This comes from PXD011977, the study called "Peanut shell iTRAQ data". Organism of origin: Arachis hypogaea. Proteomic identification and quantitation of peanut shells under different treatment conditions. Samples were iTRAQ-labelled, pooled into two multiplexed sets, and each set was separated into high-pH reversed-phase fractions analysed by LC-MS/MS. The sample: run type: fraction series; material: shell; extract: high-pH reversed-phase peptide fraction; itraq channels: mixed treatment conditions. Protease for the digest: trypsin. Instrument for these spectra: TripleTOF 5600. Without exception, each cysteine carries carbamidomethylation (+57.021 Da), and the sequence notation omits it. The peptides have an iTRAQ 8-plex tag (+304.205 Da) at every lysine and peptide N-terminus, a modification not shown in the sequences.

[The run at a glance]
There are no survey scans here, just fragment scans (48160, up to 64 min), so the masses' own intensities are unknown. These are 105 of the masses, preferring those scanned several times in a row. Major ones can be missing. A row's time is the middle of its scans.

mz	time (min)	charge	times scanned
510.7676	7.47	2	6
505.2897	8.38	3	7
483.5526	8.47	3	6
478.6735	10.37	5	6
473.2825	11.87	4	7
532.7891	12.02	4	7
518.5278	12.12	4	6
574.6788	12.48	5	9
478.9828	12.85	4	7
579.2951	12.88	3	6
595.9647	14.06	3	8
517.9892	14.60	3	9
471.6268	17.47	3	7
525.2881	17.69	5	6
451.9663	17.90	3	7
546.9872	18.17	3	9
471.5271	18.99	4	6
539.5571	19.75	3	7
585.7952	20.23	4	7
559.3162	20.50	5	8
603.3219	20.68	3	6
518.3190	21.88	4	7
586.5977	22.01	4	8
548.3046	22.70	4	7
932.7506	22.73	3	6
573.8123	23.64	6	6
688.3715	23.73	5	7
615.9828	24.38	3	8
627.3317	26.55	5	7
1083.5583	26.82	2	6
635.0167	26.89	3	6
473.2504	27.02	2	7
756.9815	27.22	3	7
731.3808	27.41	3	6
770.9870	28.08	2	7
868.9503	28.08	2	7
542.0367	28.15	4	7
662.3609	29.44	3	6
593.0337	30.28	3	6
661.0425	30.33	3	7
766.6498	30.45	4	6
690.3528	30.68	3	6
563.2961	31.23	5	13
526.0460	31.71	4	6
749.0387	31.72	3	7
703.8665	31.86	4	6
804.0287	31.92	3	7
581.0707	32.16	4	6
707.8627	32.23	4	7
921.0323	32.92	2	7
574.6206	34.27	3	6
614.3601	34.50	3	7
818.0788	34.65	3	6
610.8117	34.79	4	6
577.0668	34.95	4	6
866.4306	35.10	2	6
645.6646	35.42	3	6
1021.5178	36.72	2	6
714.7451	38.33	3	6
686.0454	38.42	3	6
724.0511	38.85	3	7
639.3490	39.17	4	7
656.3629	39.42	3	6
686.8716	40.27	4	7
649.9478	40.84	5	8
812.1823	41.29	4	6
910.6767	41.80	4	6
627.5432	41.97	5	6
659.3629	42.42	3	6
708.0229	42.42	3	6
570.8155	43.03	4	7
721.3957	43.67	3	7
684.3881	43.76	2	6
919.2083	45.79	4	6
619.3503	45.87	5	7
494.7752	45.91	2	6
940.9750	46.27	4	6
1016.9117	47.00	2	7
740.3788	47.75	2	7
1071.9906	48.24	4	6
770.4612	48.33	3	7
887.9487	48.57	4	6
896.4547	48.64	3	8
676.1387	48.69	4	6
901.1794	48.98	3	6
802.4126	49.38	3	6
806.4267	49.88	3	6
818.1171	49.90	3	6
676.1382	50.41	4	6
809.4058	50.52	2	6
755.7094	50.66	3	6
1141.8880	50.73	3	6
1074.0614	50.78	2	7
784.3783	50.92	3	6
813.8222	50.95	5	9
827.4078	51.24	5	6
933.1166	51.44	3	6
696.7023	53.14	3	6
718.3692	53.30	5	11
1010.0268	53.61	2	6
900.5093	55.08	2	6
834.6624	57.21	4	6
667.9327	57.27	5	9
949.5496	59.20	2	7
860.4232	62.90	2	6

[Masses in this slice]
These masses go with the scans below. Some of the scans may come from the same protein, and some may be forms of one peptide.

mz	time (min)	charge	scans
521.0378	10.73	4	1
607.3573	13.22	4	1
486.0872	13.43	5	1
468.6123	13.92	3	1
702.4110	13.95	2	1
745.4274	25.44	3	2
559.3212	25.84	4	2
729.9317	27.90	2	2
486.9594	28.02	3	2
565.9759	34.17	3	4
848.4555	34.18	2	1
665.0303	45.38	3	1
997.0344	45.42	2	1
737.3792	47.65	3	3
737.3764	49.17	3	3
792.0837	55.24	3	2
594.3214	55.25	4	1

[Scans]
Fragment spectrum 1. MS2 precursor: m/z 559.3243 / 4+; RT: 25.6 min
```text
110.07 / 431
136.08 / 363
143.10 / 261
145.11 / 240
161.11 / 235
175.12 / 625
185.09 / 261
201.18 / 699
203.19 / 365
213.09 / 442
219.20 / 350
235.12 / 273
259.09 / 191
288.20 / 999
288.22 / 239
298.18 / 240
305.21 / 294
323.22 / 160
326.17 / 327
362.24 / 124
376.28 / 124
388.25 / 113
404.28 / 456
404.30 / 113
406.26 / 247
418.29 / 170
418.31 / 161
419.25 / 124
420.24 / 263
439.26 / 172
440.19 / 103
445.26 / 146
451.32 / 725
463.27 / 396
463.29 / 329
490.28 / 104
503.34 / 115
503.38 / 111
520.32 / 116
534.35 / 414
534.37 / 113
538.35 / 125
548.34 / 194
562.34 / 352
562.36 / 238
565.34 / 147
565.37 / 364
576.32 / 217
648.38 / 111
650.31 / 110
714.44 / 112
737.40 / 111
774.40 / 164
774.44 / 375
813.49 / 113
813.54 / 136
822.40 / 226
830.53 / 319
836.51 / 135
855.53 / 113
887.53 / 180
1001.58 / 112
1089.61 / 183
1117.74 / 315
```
Possible sequences:
  TGVPDIIVNNAGTINK, secure
Protein: NADPH-dependent pterin aldehyde reductase (DS421_19g654290, A0A6B9VA96)
Ion assignments: 305.21 (cleaved tag), 326.17 (internal PDI), 406.26 (b(1)+), 439.26 (internal PDII), 445.26 (b(2)-H2O+), 451.32 (y(1)+), 463.29 (b(2)+), 534.35 (a(3)+), 548.34 (y(2)-NH3+), 562.34 (b(3)+), 565.37 (y(2)+), 774.44 (b(5)+), 836.51 (y(5)+), 887.53 (b(6)+)

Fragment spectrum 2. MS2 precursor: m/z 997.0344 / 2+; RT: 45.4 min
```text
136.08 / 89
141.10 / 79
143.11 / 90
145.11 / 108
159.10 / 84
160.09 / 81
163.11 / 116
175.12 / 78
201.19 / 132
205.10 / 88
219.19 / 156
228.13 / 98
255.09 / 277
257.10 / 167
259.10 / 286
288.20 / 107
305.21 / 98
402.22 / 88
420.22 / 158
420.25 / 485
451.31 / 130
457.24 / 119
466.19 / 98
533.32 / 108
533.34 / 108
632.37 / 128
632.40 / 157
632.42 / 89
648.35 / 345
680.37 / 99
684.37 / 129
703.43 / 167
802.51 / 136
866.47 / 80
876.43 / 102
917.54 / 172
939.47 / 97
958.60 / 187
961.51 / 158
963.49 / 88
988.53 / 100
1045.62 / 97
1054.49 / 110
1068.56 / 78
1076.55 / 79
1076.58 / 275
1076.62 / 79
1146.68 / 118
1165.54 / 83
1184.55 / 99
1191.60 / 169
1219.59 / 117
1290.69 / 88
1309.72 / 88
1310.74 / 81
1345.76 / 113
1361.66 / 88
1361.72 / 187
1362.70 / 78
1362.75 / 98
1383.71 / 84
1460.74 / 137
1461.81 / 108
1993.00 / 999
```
Possible sequences:
  DLVAVDLSLDQTPFR, secure
Protein: protein-serine/threonine phosphatase (Ahy_B05g074771, A0A444YZQ6)
Ion assignments: 175.12 (y(1)+), 305.21 (cleaved tag), 402.22 (y(3)-NH3+), 420.25 (b(1)+), 533.32 (b(2)+), 632.40 (b(3)+), 648.35 (y(5)+), 703.43 (b(4)+), 802.51 (b(5)+), 917.54 (b(6)+), 963.49 (y(8)+), 988.53 (precursor-NH3++), 1076.58 (y(9)+), 1191.60 (y(10)+), 1290.69 (y(11)+), 1345.76 (b(10)+), 1361.72 (y(12)+)

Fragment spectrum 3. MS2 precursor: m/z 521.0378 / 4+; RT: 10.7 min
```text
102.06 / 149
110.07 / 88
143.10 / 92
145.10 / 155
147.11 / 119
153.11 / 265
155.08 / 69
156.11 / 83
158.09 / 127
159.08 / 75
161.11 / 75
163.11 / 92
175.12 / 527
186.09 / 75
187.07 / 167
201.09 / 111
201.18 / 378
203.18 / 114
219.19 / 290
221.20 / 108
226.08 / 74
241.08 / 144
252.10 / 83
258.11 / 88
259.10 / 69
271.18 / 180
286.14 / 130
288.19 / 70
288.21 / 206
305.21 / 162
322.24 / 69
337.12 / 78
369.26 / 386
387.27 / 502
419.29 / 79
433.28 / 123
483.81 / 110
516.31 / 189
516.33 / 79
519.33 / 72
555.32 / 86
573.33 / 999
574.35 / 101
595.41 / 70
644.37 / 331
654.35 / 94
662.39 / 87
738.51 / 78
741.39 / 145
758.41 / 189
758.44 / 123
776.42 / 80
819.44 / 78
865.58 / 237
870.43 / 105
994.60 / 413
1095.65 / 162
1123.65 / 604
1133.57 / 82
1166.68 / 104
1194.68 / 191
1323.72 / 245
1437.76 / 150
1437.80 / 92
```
Possible sequences:
  KQEEAENAGEVLR, secure
Protein: ACT domain-containing protein (Ahy_B03g068763, A0A445AAT5)
Ion assignments: 158.09 (y(1)-NH3+), 175.12 (y(1)+), 201.09 (internal EA), 258.11 (internal QE), 271.18 (y(2)-NH3+), 286.14 (internal GEV), 288.21 (y(2)+), 305.21 (cleaved tag), 369.26 (b(1)++), 387.27 (y(3)+), 516.31 (y(4)+), 555.32 (y(5)-H2O+), 573.33 (y(5)+), 644.37 (y(6)+), 741.39 (y(7)-NH3+), 758.41 (y(7)+), 865.58 (b(2)+), 870.43 (y(8)-NH3+), 994.60 (b(3)+), 1095.65 (a(4)+), 1123.65 (b(4)+), 1166.68 (a(5)+), 1194.68 (b(5)+), 1323.72 (b(6)+), 1437.76 (b(7)+)

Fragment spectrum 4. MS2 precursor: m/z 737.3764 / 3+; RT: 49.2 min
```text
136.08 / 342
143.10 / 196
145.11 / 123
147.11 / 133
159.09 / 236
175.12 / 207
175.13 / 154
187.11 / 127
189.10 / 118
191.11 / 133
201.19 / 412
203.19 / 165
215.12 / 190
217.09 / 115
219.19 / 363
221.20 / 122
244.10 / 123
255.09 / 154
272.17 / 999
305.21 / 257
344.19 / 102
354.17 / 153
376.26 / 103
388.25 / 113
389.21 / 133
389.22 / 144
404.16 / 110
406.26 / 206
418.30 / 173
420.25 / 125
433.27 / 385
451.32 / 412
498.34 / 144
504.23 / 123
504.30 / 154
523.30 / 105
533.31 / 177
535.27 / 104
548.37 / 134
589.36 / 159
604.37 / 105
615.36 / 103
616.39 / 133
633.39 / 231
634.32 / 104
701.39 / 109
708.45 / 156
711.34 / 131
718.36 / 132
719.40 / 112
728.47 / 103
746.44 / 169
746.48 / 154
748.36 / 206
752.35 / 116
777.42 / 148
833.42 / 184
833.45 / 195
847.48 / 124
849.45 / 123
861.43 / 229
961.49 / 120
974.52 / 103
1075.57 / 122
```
Possible sequences:
  QVTIWTDVDGVFSADPR, probable
Protein: ACT domain-containing protein (Ahy_B03g068763, A0A445AAT5)
Ion assignments: 159.09 (Imm-W), 175.12 (y(1)+), 272.17 (y(2)+), 305.21 (cleaved tag), 433.27 (b(1)+), 633.39 (b(3)+), 728.47 (b(4)-H2O+), 746.48 (b(4)+)

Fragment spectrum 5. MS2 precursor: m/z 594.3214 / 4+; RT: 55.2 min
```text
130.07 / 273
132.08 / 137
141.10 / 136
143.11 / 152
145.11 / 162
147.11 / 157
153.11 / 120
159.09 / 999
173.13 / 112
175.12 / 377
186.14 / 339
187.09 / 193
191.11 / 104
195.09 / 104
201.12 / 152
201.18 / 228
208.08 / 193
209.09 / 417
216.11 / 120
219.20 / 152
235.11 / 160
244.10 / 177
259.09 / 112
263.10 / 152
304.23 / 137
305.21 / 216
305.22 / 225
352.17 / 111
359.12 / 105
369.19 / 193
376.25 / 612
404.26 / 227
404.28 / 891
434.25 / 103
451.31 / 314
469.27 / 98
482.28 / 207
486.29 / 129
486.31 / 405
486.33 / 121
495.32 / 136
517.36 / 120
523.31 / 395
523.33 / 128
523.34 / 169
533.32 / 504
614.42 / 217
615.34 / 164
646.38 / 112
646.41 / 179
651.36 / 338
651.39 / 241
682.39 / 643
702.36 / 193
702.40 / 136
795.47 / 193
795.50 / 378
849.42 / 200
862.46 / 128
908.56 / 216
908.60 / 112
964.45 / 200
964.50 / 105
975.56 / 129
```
Possible sequences:
  AFAGWGTNEDLIISILGHR, secure
Protein: Annexin (Ahy_A07g035392, A0A445CDT0)
Ion assignments: 159.09 (Imm-W), 175.12 (y(1)+), 352.17 (y(3)-NH3+), 359.12 (internal NED), 369.19 (y(3)+), 376.25 (b(1)+), 482.28 (y(4)+), 495.32 (a(2)+), 523.33 (b(2)+), 682.39 (y(6)+), 795.50 (y(7)+), 862.46 (y(15)++), 908.56 (y(8)+)

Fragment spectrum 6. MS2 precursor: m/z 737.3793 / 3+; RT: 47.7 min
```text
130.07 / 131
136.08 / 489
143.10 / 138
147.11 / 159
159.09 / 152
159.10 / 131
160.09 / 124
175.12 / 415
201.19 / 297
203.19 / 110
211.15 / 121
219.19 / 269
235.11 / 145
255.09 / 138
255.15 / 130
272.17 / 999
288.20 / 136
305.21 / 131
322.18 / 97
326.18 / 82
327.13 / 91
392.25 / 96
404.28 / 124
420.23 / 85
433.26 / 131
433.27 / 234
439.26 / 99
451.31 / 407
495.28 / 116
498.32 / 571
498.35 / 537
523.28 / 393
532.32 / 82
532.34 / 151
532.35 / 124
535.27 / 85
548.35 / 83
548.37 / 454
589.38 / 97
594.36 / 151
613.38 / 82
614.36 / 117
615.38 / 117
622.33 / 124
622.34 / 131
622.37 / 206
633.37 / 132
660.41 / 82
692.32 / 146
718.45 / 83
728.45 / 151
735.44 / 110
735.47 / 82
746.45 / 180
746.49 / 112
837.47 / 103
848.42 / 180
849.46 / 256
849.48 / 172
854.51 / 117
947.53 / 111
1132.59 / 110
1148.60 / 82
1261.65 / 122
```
Same precursor as scan 4. Shared peaks include that scan's b(1)+, y(1)+ and y(2)+.
Possible sequences:
  QVTIWTDVDGVFSADPR, probable
Protein: ACT domain-containing protein (Ahy_B03g068763, A0A445AAT5)
Ion assignments: 159.09 (Imm-W), 175.12 (y(1)+), 255.15 (y(2)-NH3+), 272.17 (y(2)+), 305.21 (cleaved tag), 433.27 (b(1)+), 532.34 (b(2)+), 615.38 (b(3)-H2O+), 692.32 (y(6)+), 728.45 (b(4)-H2O+), 848.42 (y(8)+)

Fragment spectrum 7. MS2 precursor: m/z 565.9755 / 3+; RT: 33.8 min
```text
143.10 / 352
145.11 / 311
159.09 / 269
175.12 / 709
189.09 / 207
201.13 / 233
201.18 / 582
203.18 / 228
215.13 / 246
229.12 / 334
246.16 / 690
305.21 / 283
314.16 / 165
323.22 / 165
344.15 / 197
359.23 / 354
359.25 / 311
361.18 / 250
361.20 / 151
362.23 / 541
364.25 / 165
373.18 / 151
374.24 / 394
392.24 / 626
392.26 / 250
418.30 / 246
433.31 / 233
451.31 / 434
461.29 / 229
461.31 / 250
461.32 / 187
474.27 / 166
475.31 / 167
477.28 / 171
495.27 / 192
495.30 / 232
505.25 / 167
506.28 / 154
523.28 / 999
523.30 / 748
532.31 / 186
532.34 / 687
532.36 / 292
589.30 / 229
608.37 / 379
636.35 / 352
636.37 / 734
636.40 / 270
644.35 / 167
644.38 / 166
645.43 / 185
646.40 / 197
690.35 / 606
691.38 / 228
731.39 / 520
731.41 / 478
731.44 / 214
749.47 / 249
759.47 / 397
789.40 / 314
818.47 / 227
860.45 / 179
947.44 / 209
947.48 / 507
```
Possible sequences:
  SMLLSESGIDLAR, secure
Protein: ACT domain-containing protein (Ahy_B03g068763, A0A445AAT5)
Ion assignments: 175.12 (y(1)+), 229.12 (y(4)-NH3++), 246.16 (y(2)+), 305.21 (cleaved tag), 364.25 (a(1)+), 392.24 (b(1)+), 474.27 (y(4)+), 523.28 (b(2)+), 608.37 (a(3)+), 636.37 (b(3)+), 644.38 (y(6)+), 731.41 (y(7)+), 731.44 (b(4)-H2O+), 818.47 (b(5)-H2O+), 860.45 (y(8)+), 947.48 (y(9)+)

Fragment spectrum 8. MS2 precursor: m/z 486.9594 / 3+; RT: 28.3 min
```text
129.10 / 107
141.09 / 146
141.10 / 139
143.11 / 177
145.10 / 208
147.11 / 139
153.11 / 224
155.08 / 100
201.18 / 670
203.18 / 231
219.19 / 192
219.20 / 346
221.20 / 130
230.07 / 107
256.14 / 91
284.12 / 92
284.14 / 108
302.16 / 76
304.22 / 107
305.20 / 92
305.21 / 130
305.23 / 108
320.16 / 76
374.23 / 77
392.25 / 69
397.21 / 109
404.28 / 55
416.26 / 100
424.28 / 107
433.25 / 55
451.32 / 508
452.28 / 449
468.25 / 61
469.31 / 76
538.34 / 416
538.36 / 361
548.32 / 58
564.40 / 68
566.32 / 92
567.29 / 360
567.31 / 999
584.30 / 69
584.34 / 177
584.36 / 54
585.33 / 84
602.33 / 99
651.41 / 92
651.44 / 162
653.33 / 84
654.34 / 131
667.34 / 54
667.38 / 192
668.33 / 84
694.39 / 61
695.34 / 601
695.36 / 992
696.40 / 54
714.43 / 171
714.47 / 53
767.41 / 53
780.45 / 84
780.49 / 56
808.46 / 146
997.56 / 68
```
Possible sequences:
  FDQLLSK, probable
Protein: ACT domain-containing protein (Ahy_B03g068763, A0A445AAT5)
Ion assignments: 305.21 (cleaved tag), 424.28 (a(1)+), 451.32 (y(1)+), 452.28 (b(1)+), 538.34 (y(2)+), 567.31 (b(2)+), 651.44 (y(3)+), 667.38 (a(3)+), 695.36 (b(3)+), 808.46 (b(4)+)

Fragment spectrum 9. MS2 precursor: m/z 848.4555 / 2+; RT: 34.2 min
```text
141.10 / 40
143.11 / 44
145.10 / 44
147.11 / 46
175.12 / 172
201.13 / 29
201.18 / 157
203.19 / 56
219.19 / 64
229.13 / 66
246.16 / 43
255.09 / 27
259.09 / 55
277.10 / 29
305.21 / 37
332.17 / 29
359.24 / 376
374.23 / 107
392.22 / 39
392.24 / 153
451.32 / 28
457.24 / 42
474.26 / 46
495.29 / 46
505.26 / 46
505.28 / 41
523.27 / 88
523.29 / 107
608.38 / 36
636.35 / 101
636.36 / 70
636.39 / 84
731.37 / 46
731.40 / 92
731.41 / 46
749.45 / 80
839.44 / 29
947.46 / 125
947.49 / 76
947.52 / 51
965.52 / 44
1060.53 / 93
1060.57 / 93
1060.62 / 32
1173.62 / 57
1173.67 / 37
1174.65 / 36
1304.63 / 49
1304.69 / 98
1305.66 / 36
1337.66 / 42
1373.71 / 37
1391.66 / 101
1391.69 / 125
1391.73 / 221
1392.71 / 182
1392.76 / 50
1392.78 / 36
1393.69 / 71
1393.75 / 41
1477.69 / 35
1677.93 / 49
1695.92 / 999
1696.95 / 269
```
Same neutral mass as scan 7, at another charge and at about the same time. Recurring here: scan 7's b(1)+, b(3)+, y(1)+, y(2)+, y(4)+, y(7)+ and y(9)+.
Possible sequences:
  SMLLSESGIDLAR, secure
Protein: ACT domain-containing protein (Ahy_B03g068763, A0A445AAT5)
Ion assignments: 175.12 (y(1)+), 229.13 (y(2)-NH3+), 246.16 (y(2)+), 305.21 (cleaved tag), 359.24 (y(3)+), 392.24 (b(1)+), 457.24 (y(4)-NH3+), 474.26 (y(4)+), 495.29 (a(2)+), 505.28 (b(2)-H2O+), 523.29 (b(2)+), 608.38 (a(3)+), 636.36 (b(3)+), 731.40 (y(7)+), 749.45 (b(4)+), 947.49 (y(9)+), 947.52 (b(6)-H2O+), 965.52 (b(6)+), 1060.57 (y(10)+), 1173.67 (y(11)+), 1304.69 (y(12)+)

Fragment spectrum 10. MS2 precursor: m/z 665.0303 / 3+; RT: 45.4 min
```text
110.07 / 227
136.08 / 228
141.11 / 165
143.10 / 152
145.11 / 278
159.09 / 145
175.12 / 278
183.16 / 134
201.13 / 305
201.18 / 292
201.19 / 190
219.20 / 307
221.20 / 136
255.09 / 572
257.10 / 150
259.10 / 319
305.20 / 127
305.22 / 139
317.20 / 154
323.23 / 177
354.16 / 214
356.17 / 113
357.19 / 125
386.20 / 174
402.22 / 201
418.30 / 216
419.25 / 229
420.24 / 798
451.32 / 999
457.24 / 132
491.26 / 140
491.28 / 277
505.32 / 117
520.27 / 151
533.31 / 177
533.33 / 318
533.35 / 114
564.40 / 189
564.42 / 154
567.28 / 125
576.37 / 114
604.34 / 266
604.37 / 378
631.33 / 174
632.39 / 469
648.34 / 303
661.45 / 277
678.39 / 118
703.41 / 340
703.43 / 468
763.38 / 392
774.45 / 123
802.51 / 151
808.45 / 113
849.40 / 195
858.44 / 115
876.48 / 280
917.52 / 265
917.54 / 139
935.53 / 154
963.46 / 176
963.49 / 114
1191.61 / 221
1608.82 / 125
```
The same neutral mass as scan 2, at another charge and at about the same time. Shared peaks include that scan's b(2)+, b(3)+, b(4)+, b(5)+, b(6)+, y(5)+, y(8)+ and y(10)+.
Possible sequences:
  DLVAVDLSLDQTPFR, secure
Protein: protein-serine/threonine phosphatase (Ahy_B05g074771, A0A444YZQ6)
Ion assignments: 402.22 (y(3)-NH3+), 419.25 (y(3)+), 420.24 (b(1)+), 533.33 (b(2)+), 631.33 (y(5)-NH3+), 632.39 (b(3)+), 648.34 (y(5)+), 703.43 (b(4)+), 763.38 (y(6)+), 802.51 (b(5)+), 858.44 (y(7)-H2O+), 876.48 (y(7)+), 917.52 (b(6)+), 963.49 (y(8)+), 1191.61 (y(10)+)

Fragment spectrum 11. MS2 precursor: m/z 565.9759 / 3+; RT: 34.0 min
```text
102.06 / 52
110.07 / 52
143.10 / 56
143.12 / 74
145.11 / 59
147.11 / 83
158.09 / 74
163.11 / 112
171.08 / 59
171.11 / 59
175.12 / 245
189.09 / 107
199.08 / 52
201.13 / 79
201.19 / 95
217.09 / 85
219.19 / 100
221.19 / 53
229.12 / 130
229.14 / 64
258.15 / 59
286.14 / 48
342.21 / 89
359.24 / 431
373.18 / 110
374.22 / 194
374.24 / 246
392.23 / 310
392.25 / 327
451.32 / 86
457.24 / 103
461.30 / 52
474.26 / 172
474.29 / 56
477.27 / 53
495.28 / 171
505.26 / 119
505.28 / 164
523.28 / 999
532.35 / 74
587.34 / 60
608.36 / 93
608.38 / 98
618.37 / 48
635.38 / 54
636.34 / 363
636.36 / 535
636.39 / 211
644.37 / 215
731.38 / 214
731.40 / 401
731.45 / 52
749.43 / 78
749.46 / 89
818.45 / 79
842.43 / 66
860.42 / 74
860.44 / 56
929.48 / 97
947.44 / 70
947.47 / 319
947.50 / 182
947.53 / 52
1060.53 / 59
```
Same precursor as scan 7 and at about the same time. The peaks in common include that scan's b(2)+, b(3)+, y(1)+, y(4)+, y(6)+, y(7)+, y(8)+ and y(9)+.
Possible sequences:
  SMLLSESGIDLAR, secure
Protein: ACT domain-containing protein (Ahy_B03g068763, A0A445AAT5)
Ion assignments: 158.09 (y(1)-NH3+), 171.11 (internal GI), 175.12 (y(1)+), 229.12 (y(2)-NH3+), 342.21 (y(3)-NH3+), 359.24 (y(3)+), 392.25 (b(1)+), 457.24 (y(4)-NH3+), 474.26 (y(4)+), 495.28 (a(2)+), 505.28 (b(2)-H2O+), 523.28 (b(2)+), 587.34 (y(5)+), 608.38 (a(3)+), 618.37 (b(3)-H2O+), 636.36 (b(3)+), 644.37 (y(6)+), 731.40 (y(7)+), 731.45 (b(4)-H2O+), 749.46 (b(4)+), 842.43 (y(8)-H2O+), 860.44 (y(8)+), 929.48 (y(9)-H2O+), 947.47 (y(9)+), 947.53 (b(6)-H2O+)

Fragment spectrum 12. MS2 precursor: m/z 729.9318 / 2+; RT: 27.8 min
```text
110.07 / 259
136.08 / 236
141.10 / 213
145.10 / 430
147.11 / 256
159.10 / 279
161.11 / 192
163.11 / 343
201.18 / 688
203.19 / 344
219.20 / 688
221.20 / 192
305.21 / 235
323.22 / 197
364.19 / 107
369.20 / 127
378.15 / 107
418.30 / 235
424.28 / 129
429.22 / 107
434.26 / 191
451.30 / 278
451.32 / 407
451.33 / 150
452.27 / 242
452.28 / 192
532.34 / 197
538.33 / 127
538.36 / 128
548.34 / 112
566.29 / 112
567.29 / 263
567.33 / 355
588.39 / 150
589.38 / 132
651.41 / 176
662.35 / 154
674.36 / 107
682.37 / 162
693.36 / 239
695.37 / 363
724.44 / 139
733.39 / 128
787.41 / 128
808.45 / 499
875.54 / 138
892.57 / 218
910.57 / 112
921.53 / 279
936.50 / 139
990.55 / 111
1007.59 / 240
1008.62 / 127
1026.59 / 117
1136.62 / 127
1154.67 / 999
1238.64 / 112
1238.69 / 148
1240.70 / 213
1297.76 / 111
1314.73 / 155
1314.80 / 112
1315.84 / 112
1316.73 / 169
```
The same neutral mass as scan 8, in a different charge state. The peaks in common include that scan's b(1)+, b(3)+, b(4)+ and y(1)+.
Possible sequences:
  FDQLLSK, probable
Protein: ACT domain-containing protein (Ahy_B03g068763, A0A445AAT5)
Ion assignments: 305.21 (cleaved tag), 424.28 (a(1)+), 451.32 (y(1)+), 452.28 (b(1)+), 538.36 (y(2)+), 695.37 (b(3)+), 808.45 (b(4)+), 875.54 (y(5)-NH3+), 892.57 (y(5)+), 921.53 (b(5)+), 990.55 (b(6)-H2O+), 1007.59 (y(6)+)

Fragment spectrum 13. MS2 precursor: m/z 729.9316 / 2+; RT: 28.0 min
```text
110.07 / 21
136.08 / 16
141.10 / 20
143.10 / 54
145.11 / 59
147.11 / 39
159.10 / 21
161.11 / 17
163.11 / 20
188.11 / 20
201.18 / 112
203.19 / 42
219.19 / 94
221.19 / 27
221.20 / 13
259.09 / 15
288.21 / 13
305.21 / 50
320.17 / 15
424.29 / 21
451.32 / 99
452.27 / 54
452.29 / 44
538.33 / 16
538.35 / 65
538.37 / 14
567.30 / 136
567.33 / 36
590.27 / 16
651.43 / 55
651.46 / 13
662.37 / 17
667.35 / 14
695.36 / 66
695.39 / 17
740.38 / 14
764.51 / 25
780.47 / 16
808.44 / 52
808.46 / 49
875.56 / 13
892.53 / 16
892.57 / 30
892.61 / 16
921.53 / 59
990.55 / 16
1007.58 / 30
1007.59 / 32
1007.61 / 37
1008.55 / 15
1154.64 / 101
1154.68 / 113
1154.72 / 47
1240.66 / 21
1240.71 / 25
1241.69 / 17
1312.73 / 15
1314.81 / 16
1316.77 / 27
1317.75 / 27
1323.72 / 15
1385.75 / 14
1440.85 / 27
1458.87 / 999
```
The same precursor as scan 12 and at about the same time. Shared peaks include scan 12's b(1)+, b(3)+, b(4)+, b(5)+, y(1)+, y(2)+ and y(5)+.
Possible sequences:
  FDQLLSK, probable
Protein: ACT domain-containing protein (Ahy_B03g068763, A0A445AAT5)
Ion assignments: 305.21 (cleaved tag), 424.29 (a(1)+), 451.32 (y(1)+), 452.27 (b(1)+), 538.35 (y(2)+), 567.30 (b(2)+), 651.43 (y(3)+), 695.36 (b(3)+), 764.51 (y(4)+), 808.46 (b(4)+), 875.56 (y(5)-NH3+), 892.57 (y(5)+), 921.53 (b(5)+), 990.55 (b(6)-H2O+), 1007.61 (y(6)+), 1008.55 (b(6)+), 1458.87 (precursor+)

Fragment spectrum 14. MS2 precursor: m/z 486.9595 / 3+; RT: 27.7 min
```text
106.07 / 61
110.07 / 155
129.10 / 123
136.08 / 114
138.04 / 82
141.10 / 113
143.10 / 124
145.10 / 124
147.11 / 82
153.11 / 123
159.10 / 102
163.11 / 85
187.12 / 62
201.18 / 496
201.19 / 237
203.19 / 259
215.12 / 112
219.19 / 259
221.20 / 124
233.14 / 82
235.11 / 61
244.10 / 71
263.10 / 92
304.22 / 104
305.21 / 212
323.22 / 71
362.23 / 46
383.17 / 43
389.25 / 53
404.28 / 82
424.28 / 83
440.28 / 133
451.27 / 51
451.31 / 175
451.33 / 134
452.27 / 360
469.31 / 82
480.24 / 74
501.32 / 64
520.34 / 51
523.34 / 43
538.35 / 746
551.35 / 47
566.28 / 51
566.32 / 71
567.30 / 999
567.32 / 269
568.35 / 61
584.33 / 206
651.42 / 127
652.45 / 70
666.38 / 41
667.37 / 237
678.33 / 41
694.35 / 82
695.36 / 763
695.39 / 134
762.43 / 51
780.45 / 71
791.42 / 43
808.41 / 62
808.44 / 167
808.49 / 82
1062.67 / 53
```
Same precursor as scan 8. The peaks in common include scan 8's b(1)+, b(3)+, b(4)+, y(1)+ and y(2)+.
Possible sequences:
  FDQLLSK, probable
Protein: ACT domain-containing protein (Ahy_B03g068763, A0A445AAT5)
Ion assignments: 424.28 (a(1)+), 451.31 (y(1)+), 452.27 (b(1)+), 520.34 (y(2)-H2O+), 538.35 (y(2)+), 567.30 (b(2)+), 651.42 (y(3)+), 667.37 (a(3)+), 678.33 (b(3)-NH3+), 695.36 (b(3)+), 780.45 (a(4)+), 808.44 (b(4)+)

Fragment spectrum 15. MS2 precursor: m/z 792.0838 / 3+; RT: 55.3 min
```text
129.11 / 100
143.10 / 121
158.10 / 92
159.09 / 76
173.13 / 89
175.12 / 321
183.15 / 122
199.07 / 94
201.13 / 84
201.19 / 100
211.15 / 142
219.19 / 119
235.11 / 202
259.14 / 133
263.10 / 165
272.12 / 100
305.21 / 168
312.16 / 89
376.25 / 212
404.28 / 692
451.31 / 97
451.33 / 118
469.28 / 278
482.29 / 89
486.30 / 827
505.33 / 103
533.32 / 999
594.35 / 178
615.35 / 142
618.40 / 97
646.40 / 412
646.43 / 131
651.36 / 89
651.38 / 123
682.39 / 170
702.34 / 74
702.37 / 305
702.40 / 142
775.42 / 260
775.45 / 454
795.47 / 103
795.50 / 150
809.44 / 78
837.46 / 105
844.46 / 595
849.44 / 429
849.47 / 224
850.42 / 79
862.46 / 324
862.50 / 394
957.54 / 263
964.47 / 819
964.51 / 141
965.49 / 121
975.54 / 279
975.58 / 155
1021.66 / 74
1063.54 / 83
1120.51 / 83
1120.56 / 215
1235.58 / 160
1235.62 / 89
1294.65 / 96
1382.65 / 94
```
Same neutral mass as scan 5, in a different charge state and at about the same time. The peaks in common include scan 5's b(1)+, y(4)+, y(6)+, y(7)+ and y(15)++.
Possible sequences:
  AFAGWGTNEDLIISILGHR, probable
Protein: Annexin (Ahy_A07g035392, A0A445CDT0)
Ion assignments: 159.09 (Imm-W), 376.25 (b(1)+), 482.29 (y(4)+), 594.35 (b(3)+), 651.38 (b(4)+), 682.39 (y(6)+), 795.50 (y(7)+), 837.46 (b(5)+), 862.46 (y(15)++), 1021.66 (y(9)+)

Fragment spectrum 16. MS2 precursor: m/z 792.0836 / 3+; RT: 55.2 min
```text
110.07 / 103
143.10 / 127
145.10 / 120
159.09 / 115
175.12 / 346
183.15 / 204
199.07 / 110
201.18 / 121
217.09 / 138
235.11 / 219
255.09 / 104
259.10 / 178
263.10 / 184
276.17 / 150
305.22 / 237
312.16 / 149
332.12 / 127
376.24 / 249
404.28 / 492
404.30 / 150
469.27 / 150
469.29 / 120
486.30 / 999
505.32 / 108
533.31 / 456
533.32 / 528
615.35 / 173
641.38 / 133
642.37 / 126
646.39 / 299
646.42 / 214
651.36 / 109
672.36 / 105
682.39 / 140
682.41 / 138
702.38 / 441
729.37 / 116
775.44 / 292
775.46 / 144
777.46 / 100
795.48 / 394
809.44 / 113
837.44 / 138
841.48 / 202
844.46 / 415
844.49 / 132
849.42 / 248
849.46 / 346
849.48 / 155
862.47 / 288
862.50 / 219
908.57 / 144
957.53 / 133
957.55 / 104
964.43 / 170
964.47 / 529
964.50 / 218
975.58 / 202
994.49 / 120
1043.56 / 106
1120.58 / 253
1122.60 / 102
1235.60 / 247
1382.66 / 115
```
The same precursor as scan 15 and at about the same time. Recurring here: that scan's b(1)+, y(6)+ and y(15)++.
Possible sequences:
  AFAGWGTNEDLIISILGHR, probable
Protein: Annexin (Ahy_A07g035392, A0A445CDT0)
Ion assignments: 110.07 (Imm-H), 159.09 (Imm-W), 175.12 (y(1)+), 376.24 (b(1)+), 682.39 (y(6)+), 777.46 (y(7)-H2O+), 795.48 (y(7)+), 862.47 (y(15)++), 908.57 (y(8)+)

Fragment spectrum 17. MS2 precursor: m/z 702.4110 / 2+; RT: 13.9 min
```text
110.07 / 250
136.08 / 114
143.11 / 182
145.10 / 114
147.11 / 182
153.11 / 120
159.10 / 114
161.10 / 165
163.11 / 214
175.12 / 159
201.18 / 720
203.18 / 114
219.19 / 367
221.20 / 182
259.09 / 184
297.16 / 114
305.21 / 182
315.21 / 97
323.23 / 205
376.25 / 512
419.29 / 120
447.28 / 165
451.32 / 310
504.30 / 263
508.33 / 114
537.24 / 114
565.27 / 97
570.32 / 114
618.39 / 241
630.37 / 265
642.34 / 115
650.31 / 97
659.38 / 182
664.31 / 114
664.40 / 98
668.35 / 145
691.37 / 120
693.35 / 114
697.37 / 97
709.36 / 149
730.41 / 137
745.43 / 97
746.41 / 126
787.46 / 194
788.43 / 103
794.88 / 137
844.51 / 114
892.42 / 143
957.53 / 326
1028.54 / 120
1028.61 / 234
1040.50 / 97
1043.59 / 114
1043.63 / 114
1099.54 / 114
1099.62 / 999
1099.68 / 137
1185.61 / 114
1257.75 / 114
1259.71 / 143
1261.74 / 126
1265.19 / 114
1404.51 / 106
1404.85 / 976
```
Possible sequences:
  AAGIGAVQAVSR, secure
Protein: Uncharacterized protein (Ahy_B01g055541, A0A445AWF6)
Ion assignments: 175.12 (y(1)+), 305.21 (cleaved tag), 376.25 (b(1)+), 419.29 (a(2)+), 447.28 (b(2)+), 504.30 (b(3)+), 642.34 (y(6)-NH3+), 659.38 (y(6)+), 730.41 (y(7)+), 745.43 (b(6)+), 787.46 (y(8)+), 844.51 (b(7)+), 957.53 (y(10)+), 1043.63 (b(9)+)

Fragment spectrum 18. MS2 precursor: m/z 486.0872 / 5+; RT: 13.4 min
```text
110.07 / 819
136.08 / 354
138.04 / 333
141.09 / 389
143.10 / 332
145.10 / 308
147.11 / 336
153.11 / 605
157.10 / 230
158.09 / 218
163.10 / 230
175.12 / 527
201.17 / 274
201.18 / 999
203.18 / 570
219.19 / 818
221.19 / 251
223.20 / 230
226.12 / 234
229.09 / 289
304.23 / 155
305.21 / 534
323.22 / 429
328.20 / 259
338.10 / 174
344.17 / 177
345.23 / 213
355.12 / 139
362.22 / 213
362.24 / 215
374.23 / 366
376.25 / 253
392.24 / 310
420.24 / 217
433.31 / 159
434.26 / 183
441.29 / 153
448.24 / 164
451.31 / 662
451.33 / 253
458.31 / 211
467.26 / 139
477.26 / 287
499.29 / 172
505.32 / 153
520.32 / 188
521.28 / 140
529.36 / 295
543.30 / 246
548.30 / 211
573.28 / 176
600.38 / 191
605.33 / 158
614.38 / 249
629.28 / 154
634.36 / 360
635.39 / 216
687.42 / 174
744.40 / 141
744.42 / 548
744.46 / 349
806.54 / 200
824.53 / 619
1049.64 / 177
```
Possible sequences:
  SKPQINATLNHYK, probable
Protein: Annexin (Ahy_A07g035392, A0A445CDT0)
Ion assignments: 110.07 (Imm-H), 136.08 (Imm-Y), 305.21 (cleaved tag), 392.24 (b(1)+), 433.31 (y(1)-H2O+), 614.38 (y(2)+), 744.42 (y(10)-H2O++), 806.54 (b(2)-H2O+), 824.53 (b(2)+), 1049.64 (b(4)+)

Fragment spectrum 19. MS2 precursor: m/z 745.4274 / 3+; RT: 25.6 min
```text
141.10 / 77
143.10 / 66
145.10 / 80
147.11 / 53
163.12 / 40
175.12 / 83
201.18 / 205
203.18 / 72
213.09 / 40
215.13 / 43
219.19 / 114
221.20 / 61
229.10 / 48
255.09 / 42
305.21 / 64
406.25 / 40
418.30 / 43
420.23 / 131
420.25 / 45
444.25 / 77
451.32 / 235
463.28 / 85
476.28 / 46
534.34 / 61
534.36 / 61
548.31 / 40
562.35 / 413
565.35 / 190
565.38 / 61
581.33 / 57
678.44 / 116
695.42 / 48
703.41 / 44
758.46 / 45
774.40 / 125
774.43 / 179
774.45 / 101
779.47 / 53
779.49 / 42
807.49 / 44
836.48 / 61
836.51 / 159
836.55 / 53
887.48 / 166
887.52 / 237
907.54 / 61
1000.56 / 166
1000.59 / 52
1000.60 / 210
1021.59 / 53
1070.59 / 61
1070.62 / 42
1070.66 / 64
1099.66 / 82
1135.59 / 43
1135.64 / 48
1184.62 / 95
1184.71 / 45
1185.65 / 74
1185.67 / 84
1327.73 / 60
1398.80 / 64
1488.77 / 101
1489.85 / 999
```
The same neutral mass as scan 1, at another charge and at about the same time. The peaks in common include scan 1's b(1)+, b(3)+, b(5)+, b(6)+, y(1)+, y(2)+ and y(5)+.
Possible sequences:
  TGVPDIIVNNAGTINK, secure
Protein: NADPH-dependent pterin aldehyde reductase (DS421_19g654290, A0A6B9VA96)
Ion assignments: 406.25 (b(1)+), 451.32 (y(1)+), 463.28 (b(2)+), 534.36 (a(3)+), 562.35 (b(3)+), 565.35 (y(2)+), 678.44 (y(3)+), 774.43 (b(5)+), 779.49 (y(4)+), 836.51 (y(5)+), 887.52 (b(6)+), 907.54 (y(6)+), 1000.60 (b(7)+), 1021.59 (y(7)+), 1099.66 (b(8)+), 1135.64 (y(8)+), 1327.73 (b(10)+), 1398.80 (b(11)+)

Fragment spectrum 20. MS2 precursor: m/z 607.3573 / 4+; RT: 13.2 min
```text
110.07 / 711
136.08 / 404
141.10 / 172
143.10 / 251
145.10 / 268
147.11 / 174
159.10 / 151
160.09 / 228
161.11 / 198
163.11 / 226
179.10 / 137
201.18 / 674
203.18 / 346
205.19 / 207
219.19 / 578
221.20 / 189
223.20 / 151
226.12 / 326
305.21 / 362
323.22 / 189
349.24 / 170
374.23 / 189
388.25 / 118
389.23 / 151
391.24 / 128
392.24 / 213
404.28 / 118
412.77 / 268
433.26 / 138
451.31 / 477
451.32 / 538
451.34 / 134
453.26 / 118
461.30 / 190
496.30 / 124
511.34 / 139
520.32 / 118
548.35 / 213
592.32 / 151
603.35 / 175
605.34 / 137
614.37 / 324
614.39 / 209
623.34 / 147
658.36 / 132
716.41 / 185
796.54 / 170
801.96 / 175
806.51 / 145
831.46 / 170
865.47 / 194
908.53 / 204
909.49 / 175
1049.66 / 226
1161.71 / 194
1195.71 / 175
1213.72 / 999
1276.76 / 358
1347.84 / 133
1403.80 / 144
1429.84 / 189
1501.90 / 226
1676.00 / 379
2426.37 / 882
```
Same neutral mass as scan 18, in a different charge state and at about the same time. Shared peaks include that scan's b(1)+, b(4)+ and y(2)+.
Possible sequences:
  SKPQINATLNHYK, secure
Protein: Annexin (Ahy_A07g035392, A0A445CDT0)
Ion assignments: 110.07 (Imm-H), 136.08 (Imm-Y), 392.24 (b(1)+), 412.77 (b(2)++), 451.32 (y(1)+), 461.30 (b(3)++), 614.39 (y(2)+), 716.41 (b(8)-NH3++), 796.54 (a(2)+), 801.96 (y(11)++), 865.47 (y(4)+), 1049.66 (b(4)+), 1213.72 (precursor++), 1347.84 (b(7)+), 1676.00 (b(10)+)

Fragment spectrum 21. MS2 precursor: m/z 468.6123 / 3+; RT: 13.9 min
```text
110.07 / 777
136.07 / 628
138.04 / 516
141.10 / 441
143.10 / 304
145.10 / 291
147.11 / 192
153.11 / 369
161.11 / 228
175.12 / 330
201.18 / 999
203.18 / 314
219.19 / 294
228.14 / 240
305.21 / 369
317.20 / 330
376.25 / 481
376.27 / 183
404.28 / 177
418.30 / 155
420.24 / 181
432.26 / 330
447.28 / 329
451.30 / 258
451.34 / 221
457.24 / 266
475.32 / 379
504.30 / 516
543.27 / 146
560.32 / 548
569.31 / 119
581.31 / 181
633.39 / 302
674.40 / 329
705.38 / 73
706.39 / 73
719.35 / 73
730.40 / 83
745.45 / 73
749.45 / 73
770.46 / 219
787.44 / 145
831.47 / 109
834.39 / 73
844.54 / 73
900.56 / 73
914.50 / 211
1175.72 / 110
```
The same neutral mass as scan 17, in a different charge state and at about the same time. Recurring here: that scan's b(1)+, b(2)+, b(3)+, y(1)+ and y(8)+.
Possible sequences:
  AAGIGAVQAVSR, secure
Protein: Uncharacterized protein (Ahy_B01g055541, A0A445AWF6)
Ion assignments: 175.12 (y(1)+), 305.21 (cleaved tag), 376.25 (b(1)+), 432.26 (y(4)+), 447.28 (b(2)+), 504.30 (b(3)+), 560.32 (y(5)+), 674.40 (b(5)+), 745.45 (b(6)+), 787.44 (y(8)+), 844.54 (b(7)+)

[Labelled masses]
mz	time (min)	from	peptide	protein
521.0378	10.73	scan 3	KQEEAENAGEVLR	ACT domain-containing protein (A0A445AAT5)
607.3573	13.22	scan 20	SKPQINATLNHYK	Annexin (A0A445CDT0)
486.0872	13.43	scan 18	SKPQINATLNHYK	Annexin (A0A445CDT0)
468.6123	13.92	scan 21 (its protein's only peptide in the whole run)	AAGIGAVQAVSR	Uncharacterized protein (A0A445AWF6) (rests on one peptide)
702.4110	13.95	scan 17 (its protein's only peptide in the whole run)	AAGIGAVQAVSR	Uncharacterized protein (A0A445AWF6) (rests on one peptide)
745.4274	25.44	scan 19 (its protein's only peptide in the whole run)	TGVPDIIVNNAGTINK	NADPH-dependent pterin aldehyde reductase (A0A6B9VA96) (rests on one peptide)
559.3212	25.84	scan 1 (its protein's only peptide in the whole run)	TGVPDIIVNNAGTINK	NADPH-dependent pterin aldehyde reductase (A0A6B9VA96) (rests on one peptide)
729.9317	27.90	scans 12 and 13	FDQLLSK	ACT domain-containing protein (A0A445AAT5)
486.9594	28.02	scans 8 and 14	FDQLLSK	ACT domain-containing protein (A0A445AAT5)
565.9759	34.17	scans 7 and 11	SMLLSESGIDLAR	ACT domain-containing protein (A0A445AAT5)
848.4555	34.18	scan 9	SMLLSESGIDLAR	ACT domain-containing protein (A0A445AAT5)
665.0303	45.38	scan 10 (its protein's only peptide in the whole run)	DLVAVDLSLDQTPFR	protein-serine/threonine phosphatase (A0A444YZQ6) (rests on one peptide)
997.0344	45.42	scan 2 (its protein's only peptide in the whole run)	DLVAVDLSLDQTPFR	protein-serine/threonine phosphatase (A0A444YZQ6) (rests on one peptide)
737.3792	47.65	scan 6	QVTIWTDVDGVFSADPR	ACT domain-containing protein (A0A445AAT5)
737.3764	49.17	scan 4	QVTIWTDVDGVFSADPR	ACT domain-containing protein (A0A445AAT5)
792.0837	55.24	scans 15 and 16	AFAGWGTNEDLIISILGHR	Annexin (A0A445CDT0)
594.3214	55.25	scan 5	AFAGWGTNEDLIISILGHR	Annexin (A0A445CDT0)

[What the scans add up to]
- Scans 3, 4, 6, 7, 8, 9, 11, 12, 13 and 14: 4 peptides of ACT domain-containing protein (Ahy_B03g068763, A0A445AAT5). These scans cover residues 323-339, 617-629 and 835-854 of its 932 residues.
- Scans 5, 15, 16, 18 and 20: 2 peptides of Annexin (Ahy_A07g035392, A0A445CDT0). These scans cover residues 23-41 and 251-263 of its 370 residues.